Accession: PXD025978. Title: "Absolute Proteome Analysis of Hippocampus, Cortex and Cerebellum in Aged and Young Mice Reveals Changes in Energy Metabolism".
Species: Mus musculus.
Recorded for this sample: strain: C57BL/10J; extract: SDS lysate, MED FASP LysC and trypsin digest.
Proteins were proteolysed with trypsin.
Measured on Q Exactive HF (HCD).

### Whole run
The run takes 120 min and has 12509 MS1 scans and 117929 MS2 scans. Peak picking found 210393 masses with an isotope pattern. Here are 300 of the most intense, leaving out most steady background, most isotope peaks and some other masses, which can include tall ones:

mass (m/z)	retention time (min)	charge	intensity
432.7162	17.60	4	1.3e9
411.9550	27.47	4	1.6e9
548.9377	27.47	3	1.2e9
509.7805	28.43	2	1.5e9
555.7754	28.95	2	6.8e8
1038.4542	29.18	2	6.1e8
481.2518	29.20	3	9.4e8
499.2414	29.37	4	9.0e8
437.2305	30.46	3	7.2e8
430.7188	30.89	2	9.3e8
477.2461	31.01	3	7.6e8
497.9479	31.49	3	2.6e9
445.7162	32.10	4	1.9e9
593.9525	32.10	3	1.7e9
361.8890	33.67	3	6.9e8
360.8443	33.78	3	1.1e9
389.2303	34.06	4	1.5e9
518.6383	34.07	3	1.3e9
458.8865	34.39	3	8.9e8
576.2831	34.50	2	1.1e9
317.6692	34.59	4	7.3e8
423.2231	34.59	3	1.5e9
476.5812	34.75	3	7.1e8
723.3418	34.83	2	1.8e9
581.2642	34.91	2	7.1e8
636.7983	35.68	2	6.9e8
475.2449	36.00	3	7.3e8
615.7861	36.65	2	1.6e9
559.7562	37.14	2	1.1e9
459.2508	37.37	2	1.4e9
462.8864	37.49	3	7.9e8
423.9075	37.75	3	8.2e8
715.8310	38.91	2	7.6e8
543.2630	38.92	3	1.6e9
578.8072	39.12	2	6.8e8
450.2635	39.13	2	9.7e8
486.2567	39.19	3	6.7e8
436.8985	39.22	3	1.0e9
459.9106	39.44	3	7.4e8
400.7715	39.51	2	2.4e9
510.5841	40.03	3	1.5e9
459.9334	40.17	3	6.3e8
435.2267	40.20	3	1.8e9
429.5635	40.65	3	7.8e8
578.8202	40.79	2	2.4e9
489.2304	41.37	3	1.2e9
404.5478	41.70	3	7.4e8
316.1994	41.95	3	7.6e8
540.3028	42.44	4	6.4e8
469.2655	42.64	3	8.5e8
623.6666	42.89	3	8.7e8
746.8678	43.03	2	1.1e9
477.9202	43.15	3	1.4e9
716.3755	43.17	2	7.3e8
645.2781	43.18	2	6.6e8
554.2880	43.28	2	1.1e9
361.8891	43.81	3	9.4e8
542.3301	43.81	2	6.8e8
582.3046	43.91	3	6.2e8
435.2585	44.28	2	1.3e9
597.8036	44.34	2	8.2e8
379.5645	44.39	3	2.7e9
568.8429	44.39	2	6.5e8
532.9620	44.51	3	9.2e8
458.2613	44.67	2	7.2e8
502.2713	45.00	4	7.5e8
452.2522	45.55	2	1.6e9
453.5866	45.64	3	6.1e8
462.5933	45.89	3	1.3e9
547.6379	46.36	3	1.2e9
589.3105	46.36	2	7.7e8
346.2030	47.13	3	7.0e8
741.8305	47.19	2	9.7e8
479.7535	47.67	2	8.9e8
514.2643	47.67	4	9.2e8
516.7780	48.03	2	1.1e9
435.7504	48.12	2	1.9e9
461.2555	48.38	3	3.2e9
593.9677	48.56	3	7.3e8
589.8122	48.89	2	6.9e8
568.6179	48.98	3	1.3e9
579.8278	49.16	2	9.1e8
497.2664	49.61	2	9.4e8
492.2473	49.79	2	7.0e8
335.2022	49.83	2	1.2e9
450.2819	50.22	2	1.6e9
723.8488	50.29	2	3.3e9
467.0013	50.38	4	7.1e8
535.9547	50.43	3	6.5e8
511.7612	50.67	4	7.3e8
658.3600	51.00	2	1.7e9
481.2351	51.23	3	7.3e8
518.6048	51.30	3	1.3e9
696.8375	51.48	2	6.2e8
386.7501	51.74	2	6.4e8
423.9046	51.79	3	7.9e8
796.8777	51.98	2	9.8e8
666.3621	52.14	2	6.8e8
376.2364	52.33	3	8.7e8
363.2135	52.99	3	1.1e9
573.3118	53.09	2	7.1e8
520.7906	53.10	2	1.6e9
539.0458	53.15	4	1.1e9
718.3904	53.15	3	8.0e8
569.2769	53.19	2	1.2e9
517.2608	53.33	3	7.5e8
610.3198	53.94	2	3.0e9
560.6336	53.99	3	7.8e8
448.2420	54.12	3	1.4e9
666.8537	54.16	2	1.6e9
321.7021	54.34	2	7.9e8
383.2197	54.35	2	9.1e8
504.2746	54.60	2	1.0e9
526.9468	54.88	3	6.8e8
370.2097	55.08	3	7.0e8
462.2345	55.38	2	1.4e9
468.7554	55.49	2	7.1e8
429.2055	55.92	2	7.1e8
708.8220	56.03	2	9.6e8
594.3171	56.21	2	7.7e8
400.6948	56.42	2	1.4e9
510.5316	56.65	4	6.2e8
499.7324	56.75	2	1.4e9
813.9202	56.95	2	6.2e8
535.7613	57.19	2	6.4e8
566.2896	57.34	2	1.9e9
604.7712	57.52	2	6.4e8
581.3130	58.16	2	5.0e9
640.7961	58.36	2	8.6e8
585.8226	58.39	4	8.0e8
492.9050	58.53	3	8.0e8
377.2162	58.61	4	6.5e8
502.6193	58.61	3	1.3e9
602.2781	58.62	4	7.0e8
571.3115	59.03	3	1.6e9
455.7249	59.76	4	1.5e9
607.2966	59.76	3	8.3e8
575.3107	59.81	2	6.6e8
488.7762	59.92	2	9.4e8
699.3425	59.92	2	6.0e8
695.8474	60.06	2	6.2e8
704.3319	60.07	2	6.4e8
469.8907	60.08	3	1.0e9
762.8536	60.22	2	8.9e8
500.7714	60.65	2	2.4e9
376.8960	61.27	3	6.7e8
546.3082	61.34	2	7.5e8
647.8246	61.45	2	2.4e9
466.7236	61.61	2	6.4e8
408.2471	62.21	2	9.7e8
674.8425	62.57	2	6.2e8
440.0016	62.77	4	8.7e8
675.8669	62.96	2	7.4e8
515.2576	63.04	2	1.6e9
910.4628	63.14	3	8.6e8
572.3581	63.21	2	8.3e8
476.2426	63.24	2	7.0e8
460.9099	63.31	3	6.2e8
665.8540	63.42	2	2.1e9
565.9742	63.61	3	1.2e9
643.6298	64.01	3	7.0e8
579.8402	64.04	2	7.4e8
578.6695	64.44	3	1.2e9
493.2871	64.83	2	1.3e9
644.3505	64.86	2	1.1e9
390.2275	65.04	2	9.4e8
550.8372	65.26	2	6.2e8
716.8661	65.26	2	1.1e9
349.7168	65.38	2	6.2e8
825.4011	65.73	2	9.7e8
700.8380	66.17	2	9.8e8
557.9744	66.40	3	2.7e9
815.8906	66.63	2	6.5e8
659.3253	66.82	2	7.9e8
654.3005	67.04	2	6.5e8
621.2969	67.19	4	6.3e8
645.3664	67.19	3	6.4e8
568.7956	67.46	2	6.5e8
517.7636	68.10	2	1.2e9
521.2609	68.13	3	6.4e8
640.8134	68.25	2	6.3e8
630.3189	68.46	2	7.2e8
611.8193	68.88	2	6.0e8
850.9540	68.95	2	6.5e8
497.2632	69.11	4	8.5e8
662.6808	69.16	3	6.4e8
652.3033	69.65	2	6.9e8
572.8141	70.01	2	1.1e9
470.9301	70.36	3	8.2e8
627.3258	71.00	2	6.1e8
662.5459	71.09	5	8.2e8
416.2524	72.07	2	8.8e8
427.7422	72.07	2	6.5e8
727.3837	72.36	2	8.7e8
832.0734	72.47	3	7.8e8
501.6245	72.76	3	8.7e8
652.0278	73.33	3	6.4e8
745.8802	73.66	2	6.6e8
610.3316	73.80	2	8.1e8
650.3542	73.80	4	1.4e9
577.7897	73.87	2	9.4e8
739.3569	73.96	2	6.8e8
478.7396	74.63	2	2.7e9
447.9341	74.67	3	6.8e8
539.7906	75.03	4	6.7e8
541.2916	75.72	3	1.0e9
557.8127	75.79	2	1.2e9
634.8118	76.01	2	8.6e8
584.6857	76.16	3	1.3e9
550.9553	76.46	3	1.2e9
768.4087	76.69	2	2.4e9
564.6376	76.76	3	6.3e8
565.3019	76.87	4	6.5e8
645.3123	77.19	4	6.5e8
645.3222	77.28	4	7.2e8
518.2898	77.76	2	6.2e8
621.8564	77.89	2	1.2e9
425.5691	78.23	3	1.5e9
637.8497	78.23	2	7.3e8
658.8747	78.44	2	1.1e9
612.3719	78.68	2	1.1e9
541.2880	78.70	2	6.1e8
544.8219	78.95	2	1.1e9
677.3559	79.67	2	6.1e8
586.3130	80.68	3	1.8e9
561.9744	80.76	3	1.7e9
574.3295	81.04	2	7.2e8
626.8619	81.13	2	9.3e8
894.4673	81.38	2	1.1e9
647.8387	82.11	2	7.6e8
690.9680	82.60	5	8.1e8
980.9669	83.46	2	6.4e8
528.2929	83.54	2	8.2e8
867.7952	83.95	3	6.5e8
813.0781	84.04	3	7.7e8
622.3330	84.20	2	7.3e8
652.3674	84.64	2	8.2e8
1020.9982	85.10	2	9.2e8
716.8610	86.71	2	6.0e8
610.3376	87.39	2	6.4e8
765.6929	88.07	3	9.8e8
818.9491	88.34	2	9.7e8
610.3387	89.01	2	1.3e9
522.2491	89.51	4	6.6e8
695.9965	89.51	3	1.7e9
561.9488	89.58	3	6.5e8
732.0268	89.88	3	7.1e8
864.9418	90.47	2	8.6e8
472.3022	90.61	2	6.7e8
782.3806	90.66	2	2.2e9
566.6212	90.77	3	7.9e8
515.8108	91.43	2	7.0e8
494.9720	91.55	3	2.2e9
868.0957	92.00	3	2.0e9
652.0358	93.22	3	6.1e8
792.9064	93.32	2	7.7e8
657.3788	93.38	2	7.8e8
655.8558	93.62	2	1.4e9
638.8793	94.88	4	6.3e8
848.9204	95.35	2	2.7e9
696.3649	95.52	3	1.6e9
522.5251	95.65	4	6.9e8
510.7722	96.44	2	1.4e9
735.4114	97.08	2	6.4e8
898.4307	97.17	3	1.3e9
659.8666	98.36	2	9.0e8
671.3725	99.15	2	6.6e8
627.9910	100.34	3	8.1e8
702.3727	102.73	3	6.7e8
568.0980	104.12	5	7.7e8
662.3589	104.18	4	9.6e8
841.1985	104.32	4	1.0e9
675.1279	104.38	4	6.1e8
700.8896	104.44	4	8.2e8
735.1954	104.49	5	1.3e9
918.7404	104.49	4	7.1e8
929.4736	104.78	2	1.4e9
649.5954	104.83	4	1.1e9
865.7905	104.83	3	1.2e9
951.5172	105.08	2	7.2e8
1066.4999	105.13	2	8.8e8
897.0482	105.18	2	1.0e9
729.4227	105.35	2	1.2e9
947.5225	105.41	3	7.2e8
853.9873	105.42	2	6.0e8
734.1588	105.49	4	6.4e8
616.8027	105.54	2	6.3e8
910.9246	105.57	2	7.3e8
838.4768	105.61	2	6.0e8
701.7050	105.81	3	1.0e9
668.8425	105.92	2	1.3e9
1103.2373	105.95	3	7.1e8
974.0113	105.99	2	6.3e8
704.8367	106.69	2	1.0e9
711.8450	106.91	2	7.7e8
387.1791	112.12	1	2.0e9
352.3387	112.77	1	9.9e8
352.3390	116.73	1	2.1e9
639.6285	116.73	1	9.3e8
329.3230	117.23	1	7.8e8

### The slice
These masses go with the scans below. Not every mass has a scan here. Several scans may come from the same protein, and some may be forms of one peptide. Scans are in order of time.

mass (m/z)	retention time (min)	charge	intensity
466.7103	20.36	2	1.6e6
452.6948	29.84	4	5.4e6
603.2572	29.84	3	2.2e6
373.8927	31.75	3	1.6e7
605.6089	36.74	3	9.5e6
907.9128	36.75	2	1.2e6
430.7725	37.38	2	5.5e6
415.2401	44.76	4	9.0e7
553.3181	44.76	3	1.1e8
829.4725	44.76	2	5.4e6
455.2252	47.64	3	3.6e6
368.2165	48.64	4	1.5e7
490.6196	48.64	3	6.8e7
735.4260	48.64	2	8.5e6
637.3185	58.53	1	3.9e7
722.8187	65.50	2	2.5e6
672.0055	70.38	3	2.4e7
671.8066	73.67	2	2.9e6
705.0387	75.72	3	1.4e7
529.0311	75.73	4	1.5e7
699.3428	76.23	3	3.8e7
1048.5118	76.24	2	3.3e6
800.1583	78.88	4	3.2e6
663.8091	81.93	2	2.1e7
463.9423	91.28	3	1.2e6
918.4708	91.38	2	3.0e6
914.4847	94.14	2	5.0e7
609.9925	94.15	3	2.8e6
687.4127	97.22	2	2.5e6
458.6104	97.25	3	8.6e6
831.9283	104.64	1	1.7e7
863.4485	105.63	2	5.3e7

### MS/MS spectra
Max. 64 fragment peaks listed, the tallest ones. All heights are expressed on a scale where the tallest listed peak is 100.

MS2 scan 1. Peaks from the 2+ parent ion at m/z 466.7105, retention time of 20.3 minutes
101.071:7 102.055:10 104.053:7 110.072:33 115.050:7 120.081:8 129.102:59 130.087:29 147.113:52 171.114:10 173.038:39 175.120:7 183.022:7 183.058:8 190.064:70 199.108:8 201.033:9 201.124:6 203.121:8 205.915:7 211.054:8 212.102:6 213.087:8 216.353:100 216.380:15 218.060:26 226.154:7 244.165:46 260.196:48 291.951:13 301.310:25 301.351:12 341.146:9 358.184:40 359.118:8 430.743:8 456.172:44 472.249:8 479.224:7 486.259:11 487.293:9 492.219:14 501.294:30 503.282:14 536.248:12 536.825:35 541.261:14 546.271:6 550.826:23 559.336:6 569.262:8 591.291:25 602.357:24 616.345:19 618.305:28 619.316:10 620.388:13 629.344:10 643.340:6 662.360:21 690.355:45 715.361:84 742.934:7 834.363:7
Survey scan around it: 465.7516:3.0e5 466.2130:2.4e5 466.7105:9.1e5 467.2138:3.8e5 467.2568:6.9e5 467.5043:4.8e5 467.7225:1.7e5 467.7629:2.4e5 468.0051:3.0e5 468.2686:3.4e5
Identified fragments:
715.361 y6
190.064 a2
129.102 y1-H2O
147.113 y1
260.196 y2
456.172 int PDQD
358.184 y6++
130.087 y1-NH3
618.305 y5
218.060 b2
503.282 y4
486.259 y4-NH3
341.146 int PDQ
201.033 b2-NH3
359.118 int DQD
101.071 immonium Q
Assignment: NCPDQDLK
How sure: 0.99
Protein: Calcium-dependent secretion activator 1 (Cadps, Q80TJ1)

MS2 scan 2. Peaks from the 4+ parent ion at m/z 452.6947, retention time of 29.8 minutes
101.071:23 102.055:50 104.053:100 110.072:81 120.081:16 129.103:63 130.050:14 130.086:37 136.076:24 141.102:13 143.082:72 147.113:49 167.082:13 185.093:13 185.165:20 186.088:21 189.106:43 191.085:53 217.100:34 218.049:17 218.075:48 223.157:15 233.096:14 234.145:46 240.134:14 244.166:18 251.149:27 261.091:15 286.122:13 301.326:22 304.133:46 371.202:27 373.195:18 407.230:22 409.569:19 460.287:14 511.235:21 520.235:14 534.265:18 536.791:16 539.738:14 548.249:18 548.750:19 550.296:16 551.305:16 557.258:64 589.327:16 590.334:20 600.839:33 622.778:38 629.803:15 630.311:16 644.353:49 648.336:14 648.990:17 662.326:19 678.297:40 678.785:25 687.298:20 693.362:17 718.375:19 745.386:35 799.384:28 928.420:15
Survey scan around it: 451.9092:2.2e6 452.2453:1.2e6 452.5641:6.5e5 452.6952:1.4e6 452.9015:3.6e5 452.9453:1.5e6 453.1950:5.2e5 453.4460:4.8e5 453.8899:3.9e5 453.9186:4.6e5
Identified fragments:
104.053 immonium M
110.072 immonium H
557.258 y9++
129.103 y1-H2O
102.055 immonium E
147.113 y1
304.133 b3
234.145 y2
189.106 a2
678.297 y11-H2O++
622.778 y10++
130.086 y1-NH3
217.100 b2
799.384 y6
371.202 y3
678.785 y11-NH3++
136.076 immonium Y
101.071 immonium Q
186.088 int GQ
687.298 y11++
662.326 y5
548.750 y9-H2O++ isotope
548.249 y9-H2O++
534.265 y4
928.420 y7
261.091 int ME
520.235 y8-NH3++
233.096 int ME-CO
286.122 b3-H2O
Assignment: LCSMEMGQEHQYHSK
How sure: 0.99
Protein: Calcium-dependent secretion activator 1 (Cadps, Q80TJ1)

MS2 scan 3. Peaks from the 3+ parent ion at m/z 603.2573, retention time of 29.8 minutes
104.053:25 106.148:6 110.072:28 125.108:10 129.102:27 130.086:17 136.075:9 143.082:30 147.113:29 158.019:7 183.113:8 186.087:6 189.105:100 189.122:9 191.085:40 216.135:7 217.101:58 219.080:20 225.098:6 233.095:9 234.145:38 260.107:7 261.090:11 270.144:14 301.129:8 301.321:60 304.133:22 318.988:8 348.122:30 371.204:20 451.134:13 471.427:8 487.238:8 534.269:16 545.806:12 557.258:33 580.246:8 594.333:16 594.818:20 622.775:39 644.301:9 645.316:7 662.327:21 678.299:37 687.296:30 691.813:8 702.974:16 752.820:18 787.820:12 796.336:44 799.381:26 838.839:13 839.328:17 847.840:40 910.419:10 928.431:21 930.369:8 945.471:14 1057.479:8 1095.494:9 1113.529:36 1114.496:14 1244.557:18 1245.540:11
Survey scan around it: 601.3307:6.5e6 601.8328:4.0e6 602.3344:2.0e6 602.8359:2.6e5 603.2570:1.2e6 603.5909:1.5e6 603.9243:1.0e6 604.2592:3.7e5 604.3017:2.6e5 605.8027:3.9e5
Same neutral mass as scan 2, in a different charge state and at about the same time. Recurring here: scan 2's y3, y4, y5, y6, y7, y9++, y10++ and y11++.
Identified fragments:
189.105 a2
217.101 b2
796.336 y13++
191.085 int SM-CO
847.840 y14++
622.775 y10++
234.145 y2
678.299 y11-H2O++
557.258 y9++
348.122 int SME
687.296 y11++
147.113 y1
110.072 immonium H
129.102 y1-H2O
799.381 y6
104.053 immonium M
304.133 b3
662.327 y5
928.431 y7
371.204 y3
219.080 int SM
1244.557 y10
752.820 y12++
130.086 y1-NH3
839.328 y14-NH3++
534.269 y4
451.134 int CSME
838.839 y14-H2O++
787.820 b13++
261.090 int ME
910.419 y7-H2O
233.095 int ME-CO
1095.494 y9-H2O
136.075 immonium Y
301.129 int YH
216.135 y2-H2O
186.087 int GQ
225.098 int HS
Assignment: LCSMEMGQEHQYHSK
How sure: 0.99
Protein: Calcium-dependent secretion activator 1 (Cadps, Q80TJ1)

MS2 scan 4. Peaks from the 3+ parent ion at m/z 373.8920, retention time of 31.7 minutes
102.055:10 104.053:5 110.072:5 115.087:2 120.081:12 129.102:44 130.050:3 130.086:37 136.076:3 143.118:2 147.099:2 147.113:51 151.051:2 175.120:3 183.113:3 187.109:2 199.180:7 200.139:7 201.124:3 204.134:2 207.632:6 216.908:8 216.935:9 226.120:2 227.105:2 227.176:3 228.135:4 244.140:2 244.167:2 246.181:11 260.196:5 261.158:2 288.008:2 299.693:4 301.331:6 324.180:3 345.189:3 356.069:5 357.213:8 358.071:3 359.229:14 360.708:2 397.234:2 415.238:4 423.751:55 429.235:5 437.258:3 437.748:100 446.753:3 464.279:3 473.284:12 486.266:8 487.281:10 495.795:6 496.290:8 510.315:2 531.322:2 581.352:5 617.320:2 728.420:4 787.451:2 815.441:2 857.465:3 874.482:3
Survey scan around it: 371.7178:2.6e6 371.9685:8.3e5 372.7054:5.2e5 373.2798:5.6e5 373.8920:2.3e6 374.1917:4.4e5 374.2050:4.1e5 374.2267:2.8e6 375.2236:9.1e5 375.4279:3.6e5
Identified fragments:
437.748 b7++
147.113 y1
129.102 y1-H2O
130.086 y1-NH3
120.081 immonium F
473.284 y8-H2O++
246.181 y2
102.055 immonium E
487.281 b8++
357.213 y3-H2O
207.632 b3++
429.235 b7-NH3++
581.352 b5-NH3
299.693 b5++
728.420 b6-NH3
874.482 b7
857.465 b7-NH3
397.234 b3-NH3
510.315 b4-NH3
Assignment: RTRIAFEVK
How sure: 0.80
Competing matches: other, probability 0.20
Protein: Calcium-dependent secretion activator 1 (Cadps, Q80TJ1), if the peptide is right

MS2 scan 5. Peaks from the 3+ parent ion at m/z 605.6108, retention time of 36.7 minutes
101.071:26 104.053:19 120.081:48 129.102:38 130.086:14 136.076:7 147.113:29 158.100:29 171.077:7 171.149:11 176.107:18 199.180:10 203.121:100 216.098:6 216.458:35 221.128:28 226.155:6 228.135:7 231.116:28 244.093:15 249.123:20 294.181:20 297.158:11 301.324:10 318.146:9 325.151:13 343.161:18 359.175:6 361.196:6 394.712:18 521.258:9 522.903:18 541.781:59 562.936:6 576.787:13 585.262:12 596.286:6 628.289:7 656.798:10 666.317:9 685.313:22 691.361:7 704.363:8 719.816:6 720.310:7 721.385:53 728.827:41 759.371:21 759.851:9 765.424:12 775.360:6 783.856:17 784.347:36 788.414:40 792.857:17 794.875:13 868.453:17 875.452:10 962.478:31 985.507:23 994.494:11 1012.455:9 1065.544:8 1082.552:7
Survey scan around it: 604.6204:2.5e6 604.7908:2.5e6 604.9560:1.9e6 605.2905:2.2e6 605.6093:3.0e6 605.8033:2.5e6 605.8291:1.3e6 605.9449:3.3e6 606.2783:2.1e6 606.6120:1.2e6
Identified fragments:
203.121 a2
120.081 immonium F
728.827 y14++
129.102 y1-H2O
784.347 y15-NH3++
147.113 y1
231.116 b2
101.071 immonium Q
685.313 y13++
294.181 y2
104.053 immonium M
783.856 y15-H2O++
792.857 y15++
130.086 y1-NH3
576.787 y10++
765.424 y6
994.494 y8
656.798 y12++
720.310 y14-NH3++
628.289 y11++
359.175 b3
719.816 y14-H2O++
Assignment: MVQSGGCSANDSREVFK
How sure: 0.99
Protein: Calcium-dependent secretion activator 1 (Cadps, Q80TJ1)

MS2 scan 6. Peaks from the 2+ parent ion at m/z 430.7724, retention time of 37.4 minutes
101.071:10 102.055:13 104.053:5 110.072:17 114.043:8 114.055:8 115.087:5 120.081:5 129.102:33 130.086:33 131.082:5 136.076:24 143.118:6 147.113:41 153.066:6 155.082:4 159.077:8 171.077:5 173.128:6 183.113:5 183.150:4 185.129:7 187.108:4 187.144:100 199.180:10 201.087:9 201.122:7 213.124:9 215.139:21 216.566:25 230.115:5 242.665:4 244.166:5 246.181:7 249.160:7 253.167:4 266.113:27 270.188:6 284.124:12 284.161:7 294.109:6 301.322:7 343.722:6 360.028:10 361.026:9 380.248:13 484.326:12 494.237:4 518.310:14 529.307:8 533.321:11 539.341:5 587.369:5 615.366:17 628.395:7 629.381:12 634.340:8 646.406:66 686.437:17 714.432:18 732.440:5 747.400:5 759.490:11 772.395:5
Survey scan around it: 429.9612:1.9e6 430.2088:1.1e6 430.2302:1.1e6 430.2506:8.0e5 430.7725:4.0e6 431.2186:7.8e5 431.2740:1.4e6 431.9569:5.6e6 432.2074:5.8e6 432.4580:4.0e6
Identified fragments:
187.144 a2
646.406 y5
147.113 y1
129.102 y1-H2O
130.086 y1-NH3
215.139 b2
714.432 b6
686.437 a6
615.366 b5
380.248 y6++
484.326 b4
629.381 y5-NH3
533.321 y4
759.490 y6
246.181 y2
587.369 a5
104.053 immonium M
242.665 b4++
Assignment: TLIRMVK
How sure: 0.99
Protein: Calcium-dependent secretion activator 1 (Cadps, Q80TJ1)

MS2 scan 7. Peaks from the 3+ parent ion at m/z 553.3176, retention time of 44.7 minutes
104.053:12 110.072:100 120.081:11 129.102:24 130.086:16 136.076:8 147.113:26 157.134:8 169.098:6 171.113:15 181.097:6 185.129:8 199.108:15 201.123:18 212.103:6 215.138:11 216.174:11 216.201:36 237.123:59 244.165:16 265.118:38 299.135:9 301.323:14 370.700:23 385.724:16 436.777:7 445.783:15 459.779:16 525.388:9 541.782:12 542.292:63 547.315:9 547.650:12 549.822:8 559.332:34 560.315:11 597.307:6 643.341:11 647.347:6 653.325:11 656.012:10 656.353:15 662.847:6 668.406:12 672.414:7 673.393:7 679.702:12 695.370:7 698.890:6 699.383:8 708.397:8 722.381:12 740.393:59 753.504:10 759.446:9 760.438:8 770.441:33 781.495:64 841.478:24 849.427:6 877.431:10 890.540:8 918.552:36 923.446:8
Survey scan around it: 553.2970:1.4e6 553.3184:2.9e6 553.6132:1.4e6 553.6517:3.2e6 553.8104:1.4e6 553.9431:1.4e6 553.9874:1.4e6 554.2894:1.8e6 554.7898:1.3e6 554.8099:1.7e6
Identified fragments:
110.072 immonium H
781.495 b7
542.292 y5
740.393 y7
918.552 b8
147.113 y1
129.102 y1-H2O
370.700 y7++
244.165 y2
130.086 y1-NH3
459.779 b8++
171.113 int LG
199.108 int PT
547.650 p-H2O+++ isotope
722.381 y7-H2O
668.406 b6
215.138 a2
643.341 y6
299.135 int PNS
547.315 p-H2O+++
699.383 b13-NH3++
549.822 b10-H2O++
698.890 b13-H2O++
181.097 int PT-H2O
212.103 int PN
Assignment: ELGRVILHPTPNSPK
How sure: 0.99
Protein: Calcium-dependent secretion activator 1 (Cadps, Q80TJ1)

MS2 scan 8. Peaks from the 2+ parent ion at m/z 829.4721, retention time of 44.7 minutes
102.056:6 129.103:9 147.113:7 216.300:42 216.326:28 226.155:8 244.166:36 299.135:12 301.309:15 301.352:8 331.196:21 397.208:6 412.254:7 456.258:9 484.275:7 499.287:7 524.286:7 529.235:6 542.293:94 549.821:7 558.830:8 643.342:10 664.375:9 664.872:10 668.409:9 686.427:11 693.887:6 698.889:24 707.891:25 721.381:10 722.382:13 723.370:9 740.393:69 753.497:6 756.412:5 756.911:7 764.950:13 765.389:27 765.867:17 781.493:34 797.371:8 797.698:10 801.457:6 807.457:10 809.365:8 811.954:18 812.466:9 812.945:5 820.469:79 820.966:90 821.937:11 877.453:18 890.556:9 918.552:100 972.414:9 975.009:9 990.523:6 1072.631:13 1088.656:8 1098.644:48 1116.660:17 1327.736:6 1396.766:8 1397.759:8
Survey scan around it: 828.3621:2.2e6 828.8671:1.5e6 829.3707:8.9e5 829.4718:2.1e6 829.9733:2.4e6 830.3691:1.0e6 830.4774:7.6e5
The same neutral mass as scan 7, in a different charge state and at about the same time. The peaks in common include that scan's b6, b7, b8, y1, y2, y5, y6 and y7.
Identified fragments:
918.552 b8
542.293 y5
820.966 p-NH3++
820.469 p-H2O++
740.393 y7
1098.644 b10-H2O
244.166 y2
781.493 b7
707.891 b13++
698.889 b13-H2O++
331.196 y3
877.453 y8
1116.660 b10
764.950 y14++
722.382 y7-H2O
299.135 int PNS
664.872 b12++ isotope
643.342 y6
664.375 b12++
668.409 b6
456.258 b4
723.370 y7-NH3
890.556 a8
129.103 y1-H2O
558.830 b10++
226.155 y2-H2O
1396.766 b13-H2O
1397.759 b13-NH3
1088.656 a10
524.286 y5-H2O
756.911 b14++ isotope
147.113 y1
549.821 b10-H2O++
102.056 a1
753.497 a7
1327.736 b12
756.412 b14++
Assignment: ELGRVILHPTPNSPK
How sure: 0.99
Protein: Calcium-dependent secretion activator 1 (Cadps, Q80TJ1)

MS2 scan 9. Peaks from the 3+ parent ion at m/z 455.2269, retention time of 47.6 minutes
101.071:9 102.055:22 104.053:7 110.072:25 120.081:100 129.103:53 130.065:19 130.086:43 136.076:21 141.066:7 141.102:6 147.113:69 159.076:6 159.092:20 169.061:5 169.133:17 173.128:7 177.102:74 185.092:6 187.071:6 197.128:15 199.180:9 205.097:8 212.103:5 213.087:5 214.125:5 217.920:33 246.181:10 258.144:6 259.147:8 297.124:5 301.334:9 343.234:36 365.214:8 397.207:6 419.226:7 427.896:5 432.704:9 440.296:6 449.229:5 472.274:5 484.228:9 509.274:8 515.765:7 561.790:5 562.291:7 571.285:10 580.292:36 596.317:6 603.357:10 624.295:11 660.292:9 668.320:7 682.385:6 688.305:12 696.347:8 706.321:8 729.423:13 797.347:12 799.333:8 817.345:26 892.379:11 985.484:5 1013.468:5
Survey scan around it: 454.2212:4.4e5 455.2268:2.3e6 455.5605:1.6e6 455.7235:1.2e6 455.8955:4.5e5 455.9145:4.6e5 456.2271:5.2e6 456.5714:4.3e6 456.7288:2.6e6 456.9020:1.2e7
Identified fragments:
120.081 immonium F
177.102 a2
147.113 y1
129.103 y1-H2O
130.086 y1-NH3
580.292 y9++
343.234 y3
102.055 immonium E
159.092 immonium W
169.133 int PV-CO
197.128 int PV
688.305 b6-H2O
571.285 y9-H2O++
246.181 y2
205.097 b2
706.321 b6
515.765 y8++
449.229 p-H2O+++
472.274 y4
Assignment: GFERESWEPVK
How sure: 0.99
Protein: Calcium-dependent secretion activator 1 (Cadps, Q80TJ1)

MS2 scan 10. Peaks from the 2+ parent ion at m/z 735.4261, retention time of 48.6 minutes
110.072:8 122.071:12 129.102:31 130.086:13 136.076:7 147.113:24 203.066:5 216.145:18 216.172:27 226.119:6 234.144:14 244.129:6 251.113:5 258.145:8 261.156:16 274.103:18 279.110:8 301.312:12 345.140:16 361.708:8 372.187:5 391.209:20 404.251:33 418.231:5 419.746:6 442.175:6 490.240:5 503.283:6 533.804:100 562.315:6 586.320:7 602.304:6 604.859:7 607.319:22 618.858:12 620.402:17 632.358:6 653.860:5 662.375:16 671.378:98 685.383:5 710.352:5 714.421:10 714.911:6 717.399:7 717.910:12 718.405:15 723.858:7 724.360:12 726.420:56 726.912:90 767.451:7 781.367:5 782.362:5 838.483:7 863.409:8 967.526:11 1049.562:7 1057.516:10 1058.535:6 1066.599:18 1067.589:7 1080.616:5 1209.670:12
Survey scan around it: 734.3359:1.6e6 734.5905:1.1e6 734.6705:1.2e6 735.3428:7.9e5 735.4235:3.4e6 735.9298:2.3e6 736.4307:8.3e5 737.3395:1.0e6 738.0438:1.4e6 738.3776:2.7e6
Identified fragments:
533.804 b9++
726.912 p-NH3++
726.420 p-H2O++
404.251 y4
129.102 y1-H2O
147.113 y1
1066.599 b9
662.375 b12++
234.144 y2
130.086 y1-NH3
618.858 b11++
258.145 int GLS
838.483 b7
632.358 y6
562.315 b10++
419.746 b7++
653.860 b12-NH3++
Assignment: RVRSLPEIDGLSK
How sure: 0.90
Protein: Calcium-dependent secretion activator 1 (Cadps, Q80TJ1) (or a close relative)

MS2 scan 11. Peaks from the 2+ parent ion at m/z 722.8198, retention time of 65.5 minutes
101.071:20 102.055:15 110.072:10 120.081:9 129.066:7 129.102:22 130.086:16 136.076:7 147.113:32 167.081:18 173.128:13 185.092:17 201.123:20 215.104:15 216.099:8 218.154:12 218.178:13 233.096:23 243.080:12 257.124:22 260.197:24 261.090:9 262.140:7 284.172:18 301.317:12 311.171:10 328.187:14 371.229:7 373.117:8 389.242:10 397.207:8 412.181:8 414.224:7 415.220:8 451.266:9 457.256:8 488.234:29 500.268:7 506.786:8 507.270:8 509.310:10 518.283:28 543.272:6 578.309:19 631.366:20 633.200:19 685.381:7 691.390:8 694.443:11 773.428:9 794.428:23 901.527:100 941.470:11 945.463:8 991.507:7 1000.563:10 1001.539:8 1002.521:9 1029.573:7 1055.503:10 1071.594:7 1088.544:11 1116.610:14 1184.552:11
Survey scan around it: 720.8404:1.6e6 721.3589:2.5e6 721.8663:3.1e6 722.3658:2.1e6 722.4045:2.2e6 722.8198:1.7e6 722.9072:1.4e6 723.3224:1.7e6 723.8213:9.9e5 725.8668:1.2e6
Identified fragments:
147.113 y1
518.283 y4
260.197 y2
794.428 y6
233.096 a2
129.102 y1-H2O
631.366 y5
633.200 b5-H2O
130.086 y1-NH3
102.055 a1
243.080 b2-H2O
941.470 y7
1184.552 y9
389.242 y3
1055.503 y8
261.090 b2
136.076 immonium Y
991.507 y8-CH4SO
371.229 y3-H2O
500.268 y4-H2O
Assignment: EMENM[Oxidation]YIEELK
How sure: 0.99
Protein: Calcium-dependent secretion activator 1 (Cadps, Q80TJ1)

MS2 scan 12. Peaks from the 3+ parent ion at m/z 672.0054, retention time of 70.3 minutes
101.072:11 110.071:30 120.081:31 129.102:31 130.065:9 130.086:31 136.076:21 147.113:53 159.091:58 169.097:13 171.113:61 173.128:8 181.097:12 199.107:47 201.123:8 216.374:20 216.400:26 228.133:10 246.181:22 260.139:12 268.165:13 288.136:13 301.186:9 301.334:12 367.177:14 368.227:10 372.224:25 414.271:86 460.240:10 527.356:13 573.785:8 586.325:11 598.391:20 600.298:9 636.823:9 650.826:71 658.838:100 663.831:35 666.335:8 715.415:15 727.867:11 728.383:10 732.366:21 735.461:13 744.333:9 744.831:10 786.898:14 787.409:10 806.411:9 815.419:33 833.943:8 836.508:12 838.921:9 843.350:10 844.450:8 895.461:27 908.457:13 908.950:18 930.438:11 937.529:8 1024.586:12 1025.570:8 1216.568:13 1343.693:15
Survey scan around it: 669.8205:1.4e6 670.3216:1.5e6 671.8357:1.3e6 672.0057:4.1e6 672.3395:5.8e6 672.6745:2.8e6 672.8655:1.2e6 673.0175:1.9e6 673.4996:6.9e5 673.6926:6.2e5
Identified fragments:
414.271 y4
171.113 a2
159.091 immonium W
147.113 y1
199.107 b2
663.831 y13-NH3++
815.419 y16++
130.086 y1-NH3
120.081 immonium F
129.102 y1-H2O
110.071 immonium H
246.181 y2
598.391 y6
1343.693 y13
367.177 b3-H2O
786.898 y15++
735.461 y7
908.457 y17++
288.136 int TW
527.356 y5
268.165 int PAV
169.097 int PA
260.139 int TW-CO
1024.586 y10
181.097 b2-H2O
836.508 y8
101.072 immonium Q
586.325 y11++
727.867 y14-NH3++
843.350 b8
368.227 y7++
744.831 b14++ isotope
744.333 b14++
806.411 y16-H2O++
666.335 p-NH3+++
937.529 y9
Assignment: PTWGTQGDFSTTHALPAVK
How sure: 0.99
Protein: Calcium-dependent secretion activator 1 (Cadps, Q80TJ1)

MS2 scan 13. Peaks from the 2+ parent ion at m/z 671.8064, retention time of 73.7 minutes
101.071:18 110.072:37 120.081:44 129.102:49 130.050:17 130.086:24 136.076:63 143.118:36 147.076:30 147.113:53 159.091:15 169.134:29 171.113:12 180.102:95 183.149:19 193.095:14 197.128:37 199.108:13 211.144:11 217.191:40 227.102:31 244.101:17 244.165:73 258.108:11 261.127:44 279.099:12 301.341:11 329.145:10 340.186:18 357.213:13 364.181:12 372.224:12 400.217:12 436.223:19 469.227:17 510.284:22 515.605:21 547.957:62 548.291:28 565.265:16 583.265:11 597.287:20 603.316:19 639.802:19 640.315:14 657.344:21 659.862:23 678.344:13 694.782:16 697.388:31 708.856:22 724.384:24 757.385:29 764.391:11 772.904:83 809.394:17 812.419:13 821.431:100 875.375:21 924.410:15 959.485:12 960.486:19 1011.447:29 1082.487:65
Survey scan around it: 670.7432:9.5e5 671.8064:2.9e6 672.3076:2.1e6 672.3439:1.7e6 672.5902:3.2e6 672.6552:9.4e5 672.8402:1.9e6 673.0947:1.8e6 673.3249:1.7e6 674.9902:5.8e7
Identified fragments:
1082.487 y10
147.113 y1
129.102 y1-H2O
261.127 b2
197.128 b2-CH4SO
1011.447 y9
130.086 y1-NH3
436.223 y4
809.394 y7
565.265 y5
924.410 y8
678.344 y6
Assignment: LM[Oxidation]ASDMIESCVK
How sure: 0.99
Protein: Calcium-dependent secretion activator 1 (Cadps, Q80TJ1)

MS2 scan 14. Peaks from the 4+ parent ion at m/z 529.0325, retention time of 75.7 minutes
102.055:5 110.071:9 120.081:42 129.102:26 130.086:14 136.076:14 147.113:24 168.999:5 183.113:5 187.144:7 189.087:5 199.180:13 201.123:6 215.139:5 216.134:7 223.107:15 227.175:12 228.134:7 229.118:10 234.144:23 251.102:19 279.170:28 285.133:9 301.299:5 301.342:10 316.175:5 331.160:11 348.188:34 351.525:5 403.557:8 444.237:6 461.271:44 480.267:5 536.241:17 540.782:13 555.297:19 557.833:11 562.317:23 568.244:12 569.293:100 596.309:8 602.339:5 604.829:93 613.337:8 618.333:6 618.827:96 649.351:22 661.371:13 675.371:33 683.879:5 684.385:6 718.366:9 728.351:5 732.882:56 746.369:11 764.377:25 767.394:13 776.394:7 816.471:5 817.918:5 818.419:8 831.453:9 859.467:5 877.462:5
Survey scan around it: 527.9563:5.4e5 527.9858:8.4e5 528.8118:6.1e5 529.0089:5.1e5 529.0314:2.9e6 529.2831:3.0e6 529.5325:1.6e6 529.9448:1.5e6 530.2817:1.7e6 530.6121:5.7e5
Identified fragments:
569.293 b9++
618.827 b10++
732.882 b12++
461.271 y4
120.081 immonium F
348.188 y3
675.371 b11++
129.102 y1-H2O
764.377 y7
147.113 y1
234.144 y2
562.317 y5
649.351 y6
536.241 b4
130.086 y1-NH3
136.076 immonium Y
767.394 b13-H2O++
540.782 b8++
746.369 y7-H2O
331.160 y3-NH3
229.118 int LD
818.419 b14-H2O++ isotope
228.134 int LN
776.394 b13++
216.134 y2-H2O
187.144 int TL-CO
201.123 int LD-CO
877.462 y8
817.918 b14-H2O++
189.087 int ST
215.139 int TL
316.175 y6-H2O++
Assignment: TYRDFRLQGVLDSTLNSK
How sure: 0.99
Protein: Calcium-dependent secretion activator 1 (Cadps, Q80TJ1)

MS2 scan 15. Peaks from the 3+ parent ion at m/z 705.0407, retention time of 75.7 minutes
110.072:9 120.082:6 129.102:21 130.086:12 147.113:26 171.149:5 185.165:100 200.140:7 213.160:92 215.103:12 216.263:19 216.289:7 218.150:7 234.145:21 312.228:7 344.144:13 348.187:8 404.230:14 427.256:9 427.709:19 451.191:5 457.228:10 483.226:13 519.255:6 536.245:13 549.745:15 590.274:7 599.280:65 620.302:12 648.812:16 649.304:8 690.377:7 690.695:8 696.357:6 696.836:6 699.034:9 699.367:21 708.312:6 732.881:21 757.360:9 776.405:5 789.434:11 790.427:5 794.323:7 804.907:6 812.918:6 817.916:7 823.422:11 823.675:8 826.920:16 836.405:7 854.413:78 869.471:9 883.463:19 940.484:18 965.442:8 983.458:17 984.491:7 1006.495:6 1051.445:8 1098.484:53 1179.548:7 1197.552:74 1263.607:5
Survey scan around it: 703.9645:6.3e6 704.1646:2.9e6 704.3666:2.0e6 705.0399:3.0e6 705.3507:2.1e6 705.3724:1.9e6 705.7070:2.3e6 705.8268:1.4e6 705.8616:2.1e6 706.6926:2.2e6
The same neutral mass as scan 14, at another charge and at about the same time. Shared peaks include scan 14's b4, b12++, b13++, y1, y2 and y3.
Identified fragments:
147.113 y1
732.881 b12++
699.367 p-NH3+++
129.102 y1-H2O
234.145 y2
883.463 b15++
940.484 b16++
826.920 b14++
536.245 b4
130.086 y1-NH3
789.434 y14++
699.034 p-H2O+++
348.187 y3
817.916 b14-H2O++
120.082 immonium F
776.405 b13++
Assignment: TYRDFRLQGVLDSTLNSK
How sure: 0.90
Protein: Calcium-dependent secretion activator 1 (Cadps, Q80TJ1)

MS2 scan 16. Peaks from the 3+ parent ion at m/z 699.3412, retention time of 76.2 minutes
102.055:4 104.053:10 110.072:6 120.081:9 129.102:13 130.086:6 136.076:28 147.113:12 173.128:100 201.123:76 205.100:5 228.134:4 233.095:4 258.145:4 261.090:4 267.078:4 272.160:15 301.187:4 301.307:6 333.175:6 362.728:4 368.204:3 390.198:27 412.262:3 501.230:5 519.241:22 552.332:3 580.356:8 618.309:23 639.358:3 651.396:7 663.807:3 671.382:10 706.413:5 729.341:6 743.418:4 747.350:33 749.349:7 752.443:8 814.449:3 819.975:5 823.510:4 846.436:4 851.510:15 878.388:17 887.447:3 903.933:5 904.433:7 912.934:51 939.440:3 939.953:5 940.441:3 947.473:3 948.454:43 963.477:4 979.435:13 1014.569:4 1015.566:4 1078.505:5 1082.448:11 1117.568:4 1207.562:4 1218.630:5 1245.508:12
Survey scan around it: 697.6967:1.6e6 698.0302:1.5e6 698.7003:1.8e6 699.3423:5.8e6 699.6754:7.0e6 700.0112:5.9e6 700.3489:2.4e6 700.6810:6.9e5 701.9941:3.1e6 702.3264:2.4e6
Identified fragments:
173.128 a2
201.123 b2
912.934 y16++
948.454 y17++
747.350 y7
136.076 immonium Y
390.198 y4
618.309 y6
519.241 y5
878.388 y8
851.510 b8
272.160 b3
129.102 y1-H2O
979.435 y9
1245.508 y11
147.113 y1
1082.448 y10
104.053 immonium M
752.443 b7
580.356 int PNRIV
904.433 y16-H2O++ isotope
333.175 y3
729.341 y13++
130.086 y1-NH3
903.933 y16-H2O++
501.230 y5-H2O
205.100 int TM-CO
1218.630 b11
743.418 int PNRIVY
102.055 immonium E
1015.566 b9 isotope
1014.569 b9
233.095 int TM
823.510 a8
258.145 y2-H2O
261.090 int ME
267.078 int YC
939.440 y17-H2O++
368.204 int PNR
639.358 b6
Assignment: SLAPNRIVYCTMEVEGGEK
How sure: 0.99
Protein: Calcium-dependent secretion activator 1 (Cadps, Q80TJ1)

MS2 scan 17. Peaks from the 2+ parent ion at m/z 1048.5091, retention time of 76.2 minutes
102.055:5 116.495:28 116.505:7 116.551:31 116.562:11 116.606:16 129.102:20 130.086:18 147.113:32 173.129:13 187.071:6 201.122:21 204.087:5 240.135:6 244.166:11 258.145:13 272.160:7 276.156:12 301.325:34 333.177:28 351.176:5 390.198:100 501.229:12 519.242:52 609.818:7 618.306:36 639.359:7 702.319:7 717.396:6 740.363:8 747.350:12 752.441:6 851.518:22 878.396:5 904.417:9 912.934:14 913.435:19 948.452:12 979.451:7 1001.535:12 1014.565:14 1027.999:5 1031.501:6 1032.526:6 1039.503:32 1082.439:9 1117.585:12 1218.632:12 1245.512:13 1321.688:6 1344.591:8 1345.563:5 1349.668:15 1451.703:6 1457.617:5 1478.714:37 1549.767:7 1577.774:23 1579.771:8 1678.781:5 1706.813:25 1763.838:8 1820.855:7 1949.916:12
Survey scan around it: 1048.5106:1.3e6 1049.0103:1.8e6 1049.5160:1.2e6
Same neutral mass as scan 16, at another charge and at about the same time. Shared peaks include scan 16's y6, y7, y8, y9, y10, y11, y16++ and y17++.
Identified fragments:
390.198 y4
519.242 y5
1478.714 b13
618.306 y6
147.113 y1
1039.503 p-H2O++
333.177 y3
1706.813 b15
1577.774 b14
851.518 b8
201.122 b2
129.102 y1-H2O
913.435 y16++ isotope
130.086 y1-NH3
1349.668 b12
1014.565 b9
912.934 y16++
1245.512 y11
173.129 a2
258.145 y2-H2O
1117.585 b10
1218.632 b11
747.350 y7
276.156 y2
948.452 y17++
1949.916 b18
501.229 y5-H2O
244.166 a3
904.417 y16-NH3++
1082.439 y10
1344.591 y12
1763.838 b16
979.451 y9
272.160 b3
1820.855 b17
609.818 b11++
639.359 b6
752.441 b7
187.071 int EG
878.396 y8
102.055 immonium E
Assignment: SLAPNRIVYCTMEVEGGEK
How sure: 0.99
Protein: Calcium-dependent secretion activator 1 (Cadps, Q80TJ1)

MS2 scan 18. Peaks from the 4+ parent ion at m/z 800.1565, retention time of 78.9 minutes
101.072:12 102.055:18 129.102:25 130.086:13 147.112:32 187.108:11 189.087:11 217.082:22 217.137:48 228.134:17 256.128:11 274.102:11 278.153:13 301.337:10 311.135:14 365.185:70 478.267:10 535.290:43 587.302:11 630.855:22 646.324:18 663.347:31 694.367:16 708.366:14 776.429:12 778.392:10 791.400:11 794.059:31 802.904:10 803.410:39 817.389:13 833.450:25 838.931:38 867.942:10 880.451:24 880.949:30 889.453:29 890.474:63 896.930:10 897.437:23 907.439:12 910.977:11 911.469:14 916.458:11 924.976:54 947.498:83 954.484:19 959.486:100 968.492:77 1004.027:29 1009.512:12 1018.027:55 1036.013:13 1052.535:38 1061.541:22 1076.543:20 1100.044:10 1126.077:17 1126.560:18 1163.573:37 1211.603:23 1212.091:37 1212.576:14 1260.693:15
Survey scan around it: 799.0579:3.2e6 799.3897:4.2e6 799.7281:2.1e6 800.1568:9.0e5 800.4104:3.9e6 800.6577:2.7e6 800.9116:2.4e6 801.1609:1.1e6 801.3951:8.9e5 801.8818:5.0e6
Identified fragments:
959.486 b17-H2O++
947.498 y10
968.492 b17++
365.185 y3
890.474 y9
1018.027 b18++
924.976 b16++
535.290 y5
803.410 b13++
838.931 b14++
1052.535 b19-H2O++
1163.573 y12
147.112 y1
663.347 y6
880.949 b15-NH3++
889.453 b15++
833.450 y8
129.102 y1-H2O
880.451 b15-H2O++
1211.603 b23++
1061.541 b19++
217.082 int SE
1076.543 y11
102.055 immonium E
646.324 y6-NH3
228.134 int GGL
130.086 y1-NH3
278.153 y2
101.072 immonium Q
1009.512 b18-NH3++
776.429 y7
916.458 b16-NH3++
274.102 int SEG
187.108 int SV
189.087 int SE-CO
478.267 y4
Assignment: TYETIRNRLTVEEATASVSEGGGLQGISMK
How sure: 0.99
Protein: Calcium-dependent secretion activator 1 (Cadps, Q80TJ1)

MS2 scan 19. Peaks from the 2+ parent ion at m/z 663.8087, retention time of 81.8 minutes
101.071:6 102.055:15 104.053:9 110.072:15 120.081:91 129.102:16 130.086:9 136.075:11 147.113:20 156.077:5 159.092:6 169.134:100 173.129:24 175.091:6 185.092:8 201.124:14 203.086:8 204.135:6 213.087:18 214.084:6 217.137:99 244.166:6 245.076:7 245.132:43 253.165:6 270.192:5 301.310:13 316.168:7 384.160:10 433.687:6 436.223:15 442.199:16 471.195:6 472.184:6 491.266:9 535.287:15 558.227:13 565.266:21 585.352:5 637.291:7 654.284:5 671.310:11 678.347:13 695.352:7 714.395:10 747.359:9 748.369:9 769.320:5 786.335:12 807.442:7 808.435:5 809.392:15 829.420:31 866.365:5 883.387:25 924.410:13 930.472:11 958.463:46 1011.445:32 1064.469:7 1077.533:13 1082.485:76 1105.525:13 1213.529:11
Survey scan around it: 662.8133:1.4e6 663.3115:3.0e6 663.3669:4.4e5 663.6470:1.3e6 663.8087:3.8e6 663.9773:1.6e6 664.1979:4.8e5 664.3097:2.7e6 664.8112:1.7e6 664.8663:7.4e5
Relative to scan 13, the neutral mass is about 16.00 Da lighter. The peaks in common include scan 13's y1, y4, y5, y6, y7, y8, y9 and y10. Moved by the same mass: scan 13's b2 to 245.132.
Identified fragments:
217.137 a2
1082.485 y10
245.132 b2
1011.445 y9
565.266 y5
147.113 y1
129.102 y1-H2O
809.392 y7
436.223 y4
102.055 immonium E
924.410 y8
678.347 y6
1213.529 y11
130.086 y1-NH3
104.053 immonium M
1064.469 y10-H2O
316.168 b3
Assignment: LMASDMIESCVK
How sure: 0.99
Protein: Calcium-dependent secretion activator 1 (Cadps, Q80TJ1)

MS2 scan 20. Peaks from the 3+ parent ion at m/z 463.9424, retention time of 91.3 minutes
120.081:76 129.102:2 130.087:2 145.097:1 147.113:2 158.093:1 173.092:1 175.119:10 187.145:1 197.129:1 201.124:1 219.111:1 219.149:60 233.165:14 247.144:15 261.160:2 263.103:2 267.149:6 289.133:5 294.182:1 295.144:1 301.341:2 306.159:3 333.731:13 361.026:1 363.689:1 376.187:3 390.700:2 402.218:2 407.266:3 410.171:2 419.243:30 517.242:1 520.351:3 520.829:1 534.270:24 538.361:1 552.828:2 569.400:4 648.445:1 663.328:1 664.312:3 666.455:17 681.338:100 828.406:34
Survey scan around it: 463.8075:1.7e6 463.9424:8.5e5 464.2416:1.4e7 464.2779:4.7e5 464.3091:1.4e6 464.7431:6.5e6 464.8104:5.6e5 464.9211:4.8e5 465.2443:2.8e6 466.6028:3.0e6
Identified fragments:
129.102 y1-H2O
147.113 y1
552.828 y9++
130.087 y1-NH3
145.097 a2
520.829 y9-CH4SO++
173.092 b2
Assignment: ATLSLLERVLM[Oxidation]K
How sure: 0.90
Protein: Calcium-dependent secretion activator 1 (Cadps, Q80TJ1) (or a close relative)
Another precursor seems to contribute: VFFDLMR, 2+, precursor 464.24. Ions: y1 175.119, b2 247.144, y2 306.159, y3 419.243, y4 534.270, y5 681.338, y6 828.406

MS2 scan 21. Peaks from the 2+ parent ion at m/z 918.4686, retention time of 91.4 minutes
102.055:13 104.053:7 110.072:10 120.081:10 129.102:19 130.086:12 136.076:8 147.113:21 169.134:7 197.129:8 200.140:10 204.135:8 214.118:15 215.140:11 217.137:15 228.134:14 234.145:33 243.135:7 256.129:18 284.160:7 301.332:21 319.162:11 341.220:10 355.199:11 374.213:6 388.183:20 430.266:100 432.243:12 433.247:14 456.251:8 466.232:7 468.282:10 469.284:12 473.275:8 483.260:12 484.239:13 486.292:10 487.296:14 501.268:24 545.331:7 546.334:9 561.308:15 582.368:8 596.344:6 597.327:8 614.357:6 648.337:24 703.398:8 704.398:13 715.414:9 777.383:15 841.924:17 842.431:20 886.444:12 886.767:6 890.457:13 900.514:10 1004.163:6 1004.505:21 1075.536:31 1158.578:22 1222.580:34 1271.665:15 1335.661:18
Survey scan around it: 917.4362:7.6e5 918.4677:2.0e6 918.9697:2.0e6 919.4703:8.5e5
Identified fragments:
430.266 y4
1222.580 y11
234.145 y2
1075.536 y10
501.268 b5
648.337 y6
1158.578 y11-CH4SO
1004.505 y9
147.113 y1
388.183 b4
129.102 y1-H2O
256.129 b3-H2O
1335.661 y12
561.308 y5
1271.665 y12-CH4SO
214.118 int VN
777.383 y7
228.134 int NL
890.457 y8
484.239 b5-NH3
102.055 immonium E
483.260 b5-H2O
130.086 y1-NH3
215.140 int LE-CO
200.140 int NL-CO
341.220 int NLL
473.275 a5
597.327 b6-NH3
197.129 int PV
104.053 immonium M
169.134 int PV-CO
284.160 int PVS
243.135 int LE
596.344 b6-H2O
614.357 b6
374.213 int LLM[Oxidation]
Assignment: SSVNLLM[Oxidation]ANLESMPVSK
How sure: 0.99
Protein: Calcium-dependent secretion activator 1 (Cadps, Q80TJ1)

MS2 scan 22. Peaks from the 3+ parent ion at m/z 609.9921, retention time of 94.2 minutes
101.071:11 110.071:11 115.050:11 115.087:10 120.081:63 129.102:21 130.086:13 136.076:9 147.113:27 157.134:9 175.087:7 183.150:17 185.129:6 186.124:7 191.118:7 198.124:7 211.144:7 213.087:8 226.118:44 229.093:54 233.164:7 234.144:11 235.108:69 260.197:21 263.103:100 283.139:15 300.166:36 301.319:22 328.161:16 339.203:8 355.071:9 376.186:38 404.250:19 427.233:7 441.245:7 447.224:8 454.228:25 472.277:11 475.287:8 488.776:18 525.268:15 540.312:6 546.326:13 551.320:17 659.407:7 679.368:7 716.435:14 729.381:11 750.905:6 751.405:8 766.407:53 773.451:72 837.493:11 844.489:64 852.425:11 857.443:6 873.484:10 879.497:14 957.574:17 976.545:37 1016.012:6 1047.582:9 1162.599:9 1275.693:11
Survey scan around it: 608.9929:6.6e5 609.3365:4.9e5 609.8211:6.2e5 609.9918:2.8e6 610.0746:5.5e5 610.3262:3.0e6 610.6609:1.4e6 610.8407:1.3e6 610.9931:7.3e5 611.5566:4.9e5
Identified fragments:
120.081 immonium F
229.093 b3
766.407 y7
976.545 y9
300.166 a4
147.113 y1
454.228 int PQLD
129.102 y1-H2O
260.197 y2
404.250 y4
488.776 y9++
551.320 y5
328.161 b4
525.268 int PQLDA
879.497 y8
130.086 y1-NH3
101.071 immonium Q
852.425 b9
115.050 b2
1275.693 y12
1162.599 y11
1047.582 y10
751.405 y14++ isotope
339.203 int PQL
750.905 y14++
Assignment: GGNVPQLDAPISQFSGLK
How sure: 0.99
Protein: Calcium-dependent secretion activator 1 (Cadps, Q80TJ1)

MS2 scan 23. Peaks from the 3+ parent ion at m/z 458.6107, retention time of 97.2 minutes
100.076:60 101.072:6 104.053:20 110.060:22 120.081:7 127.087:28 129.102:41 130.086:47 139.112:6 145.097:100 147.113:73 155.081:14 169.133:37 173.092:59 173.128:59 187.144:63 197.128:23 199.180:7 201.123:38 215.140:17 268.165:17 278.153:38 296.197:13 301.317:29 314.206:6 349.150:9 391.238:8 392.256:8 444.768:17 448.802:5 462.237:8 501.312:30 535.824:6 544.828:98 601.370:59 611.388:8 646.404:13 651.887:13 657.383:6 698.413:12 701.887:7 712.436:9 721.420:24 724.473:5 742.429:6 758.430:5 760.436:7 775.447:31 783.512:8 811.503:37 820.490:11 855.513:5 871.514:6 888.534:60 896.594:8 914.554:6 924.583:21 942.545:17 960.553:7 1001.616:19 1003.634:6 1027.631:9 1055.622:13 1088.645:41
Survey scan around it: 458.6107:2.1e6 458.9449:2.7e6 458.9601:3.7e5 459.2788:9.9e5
Compared with scan 20, this peptide measures about 16.00 Da lighter. Shared peaks include that scan's b2 and y1. Shifted by that mass, divided by the ion's charge: scan 20's y9++ to 544.828.
Identified fragments:
145.097 a2
544.828 y9++
147.113 y1
187.144 int TL-CO
888.534 y7
173.128 int LS-CO
601.370 y10++
173.092 b2
130.086 y1-NH3
129.102 y1-H2O
1088.645 y9
278.153 y2
201.123 int LS
775.447 y6
501.312 y8++
197.128 int TL-H2O
104.053 immonium M
1001.616 y8
444.768 y7++
215.140 int TL
268.165 b3-H2O
155.081 b2-H2O
646.404 y5
296.197 int LSL-H2O
651.887 y11++
391.238 y3
314.206 int LSL
871.514 y7-NH3
535.824 y9-H2O++
Assignment: ATLSLLERVLMK
How sure: 0.99
Protein: Calcium-dependent secretion activator 1 (Cadps, Q80TJ1) (or a close relative)

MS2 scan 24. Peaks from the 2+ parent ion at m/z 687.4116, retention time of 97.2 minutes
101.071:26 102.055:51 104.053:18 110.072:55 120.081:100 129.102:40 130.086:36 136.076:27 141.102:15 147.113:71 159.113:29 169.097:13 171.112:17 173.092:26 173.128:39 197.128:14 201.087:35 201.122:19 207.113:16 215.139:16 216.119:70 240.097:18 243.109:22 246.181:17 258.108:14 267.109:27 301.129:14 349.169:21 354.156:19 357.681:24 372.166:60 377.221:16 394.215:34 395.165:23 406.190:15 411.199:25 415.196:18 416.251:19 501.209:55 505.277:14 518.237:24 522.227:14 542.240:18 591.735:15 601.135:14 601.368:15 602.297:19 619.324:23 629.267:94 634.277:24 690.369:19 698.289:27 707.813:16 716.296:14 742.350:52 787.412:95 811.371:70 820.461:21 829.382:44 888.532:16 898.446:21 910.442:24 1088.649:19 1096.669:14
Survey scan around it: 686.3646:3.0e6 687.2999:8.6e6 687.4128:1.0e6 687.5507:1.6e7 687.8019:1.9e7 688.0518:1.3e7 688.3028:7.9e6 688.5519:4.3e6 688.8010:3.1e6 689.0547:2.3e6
The same neutral mass as scan 23, in a different charge state and at about the same time. Shared peaks include that scan's b2, y1, y7, y9 and y10++.
Identified fragments:
147.113 y1
102.055 immonium E
129.102 y1-H2O
130.086 y1-NH3
173.092 b2
1088.649 y9
104.053 immonium M
888.532 y7
601.368 y10++
1096.669 b10
Assignment: ATLSLLERVLMK
How sure: 0.90
Protein: Calcium-dependent secretion activator 1 (Cadps, Q80TJ1) (or a close relative)

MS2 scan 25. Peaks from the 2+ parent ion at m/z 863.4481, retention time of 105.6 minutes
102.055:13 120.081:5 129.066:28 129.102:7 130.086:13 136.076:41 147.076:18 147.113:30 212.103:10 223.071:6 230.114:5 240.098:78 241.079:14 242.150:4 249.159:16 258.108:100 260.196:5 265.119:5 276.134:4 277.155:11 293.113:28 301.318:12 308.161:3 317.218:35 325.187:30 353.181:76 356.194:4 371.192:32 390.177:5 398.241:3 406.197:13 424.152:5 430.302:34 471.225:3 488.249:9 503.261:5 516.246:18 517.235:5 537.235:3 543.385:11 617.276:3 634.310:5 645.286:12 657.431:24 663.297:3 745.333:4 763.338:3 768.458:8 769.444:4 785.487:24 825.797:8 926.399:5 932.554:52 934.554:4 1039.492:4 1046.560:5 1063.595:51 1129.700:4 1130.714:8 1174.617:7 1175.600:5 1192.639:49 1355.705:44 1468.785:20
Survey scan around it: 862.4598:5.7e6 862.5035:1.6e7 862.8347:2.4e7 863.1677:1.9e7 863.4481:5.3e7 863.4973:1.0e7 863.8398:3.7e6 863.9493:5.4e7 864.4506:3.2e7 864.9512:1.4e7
Identified fragments:
258.108 b2
240.098 b2-H2O
353.181 b3-H2O
932.554 y8
1063.595 y9
1192.639 y10
1355.705 y11
136.076 immonium Y
317.218 y3
430.302 y4
371.192 b3
147.113 y1
293.113 int YE
657.431 y6
785.487 y7
1468.785 y12
516.246 b4-H2O
249.159 int LY-CO
241.079 b2-NH3
130.086 y1-NH3
406.197 int LYE
102.055 a1
645.286 b5-H2O
277.155 int LY
543.385 y5
768.458 y7-NH3
129.102 y1-H2O
1174.617 y10-H2O
424.152 int YEM
260.196 y2
265.119 int YE-CO
120.081 immonium F
1175.600 y10-NH3
230.114 a2
503.261 int FQNI
1046.560 y9-NH3
390.177 int FQN
276.134 int FQ
356.194 int QNI
242.150 int QL
398.241 int NILG
663.297 b5
537.235 int LYEM
Assignment: EQLYEMFQNILGIK
How sure: 0.99
Protein: Calcium-dependent secretion activator 1 (Cadps, Q80TJ1)

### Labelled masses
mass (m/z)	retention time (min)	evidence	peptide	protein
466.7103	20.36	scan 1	NCPDQDLK	Cadps
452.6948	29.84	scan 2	LCSMEMGQEHQYHSK	Cadps
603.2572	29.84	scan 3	LCSMEMGQEHQYHSK	Cadps
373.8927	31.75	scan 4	RTRIAFEVK (uncertain)	Cadps, if the peptide is right
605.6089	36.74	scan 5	MVQSGGCSANDSREVFK	Cadps
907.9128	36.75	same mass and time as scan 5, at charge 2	MVQSGGCSANDSREVFK	Cadps
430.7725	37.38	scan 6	TLIRMVK	Cadps
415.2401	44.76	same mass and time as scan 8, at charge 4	ELGRVILHPTPNSPK	Cadps
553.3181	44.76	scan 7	ELGRVILHPTPNSPK	Cadps
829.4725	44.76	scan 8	ELGRVILHPTPNSPK	Cadps
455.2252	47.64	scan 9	GFERESWEPVK	Cadps
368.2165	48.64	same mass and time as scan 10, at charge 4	RVRSLPEIDGLSK	Cadps (or a close relative)
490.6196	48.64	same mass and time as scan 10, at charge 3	RVRSLPEIDGLSK	Cadps (or a close relative)
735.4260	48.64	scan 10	RVRSLPEIDGLSK	Cadps (or a close relative)
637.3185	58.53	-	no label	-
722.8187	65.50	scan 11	EMENM[Oxidation]YIEELK	Cadps
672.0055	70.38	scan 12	PTWGTQGDFSTTHALPAVK	Cadps
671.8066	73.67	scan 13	LM[Oxidation]ASDMIESCVK	Cadps
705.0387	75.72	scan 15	TYRDFRLQGVLDSTLNSK	Cadps
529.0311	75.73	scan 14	TYRDFRLQGVLDSTLNSK	Cadps
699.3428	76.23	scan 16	SLAPNRIVYCTMEVEGGEK	Cadps
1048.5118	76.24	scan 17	SLAPNRIVYCTMEVEGGEK	Cadps
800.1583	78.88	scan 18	TYETIRNRLTVEEATASVSEGGGLQGISMK	Cadps
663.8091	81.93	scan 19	LMASDMIESCVK	Cadps
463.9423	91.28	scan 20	ATLSLLERVLM[Oxidation]K	Cadps (or a close relative)
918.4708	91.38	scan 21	SSVNLLM[Oxidation]ANLESMPVSK	Cadps
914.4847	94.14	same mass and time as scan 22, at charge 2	GGNVPQLDAPISQFSGLK	Cadps
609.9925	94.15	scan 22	GGNVPQLDAPISQFSGLK	Cadps
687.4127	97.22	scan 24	ATLSLLERVLMK	Cadps (or a close relative)
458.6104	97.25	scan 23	ATLSLLERVLMK	Cadps (or a close relative)
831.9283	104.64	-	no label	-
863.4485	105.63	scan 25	EQLYEMFQNILGIK	Cadps

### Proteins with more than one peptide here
- Scans 1, 2, 3, 5, 6, 7, 8, 9, 10, 11, 12, 13, 14, 15, 16, 17, 18, 19, 20, 21, 22, 23, 24 and 25: 17 peptides of Calcium-dependent secretion activator 1 (Cadps, Q80TJ1). These scans cover residues 194-210, 216-228, 269-282, 332-359, 410-428, 439-457, 474-488, 500-507, 640-657, 814-825, 1001-1011, 1100-1111, 1153-1167, 1290-1296 and 1298-1345 of its 1355 residues. 2 of the peptides could also come from a close relative. Scan 4 may belong here too.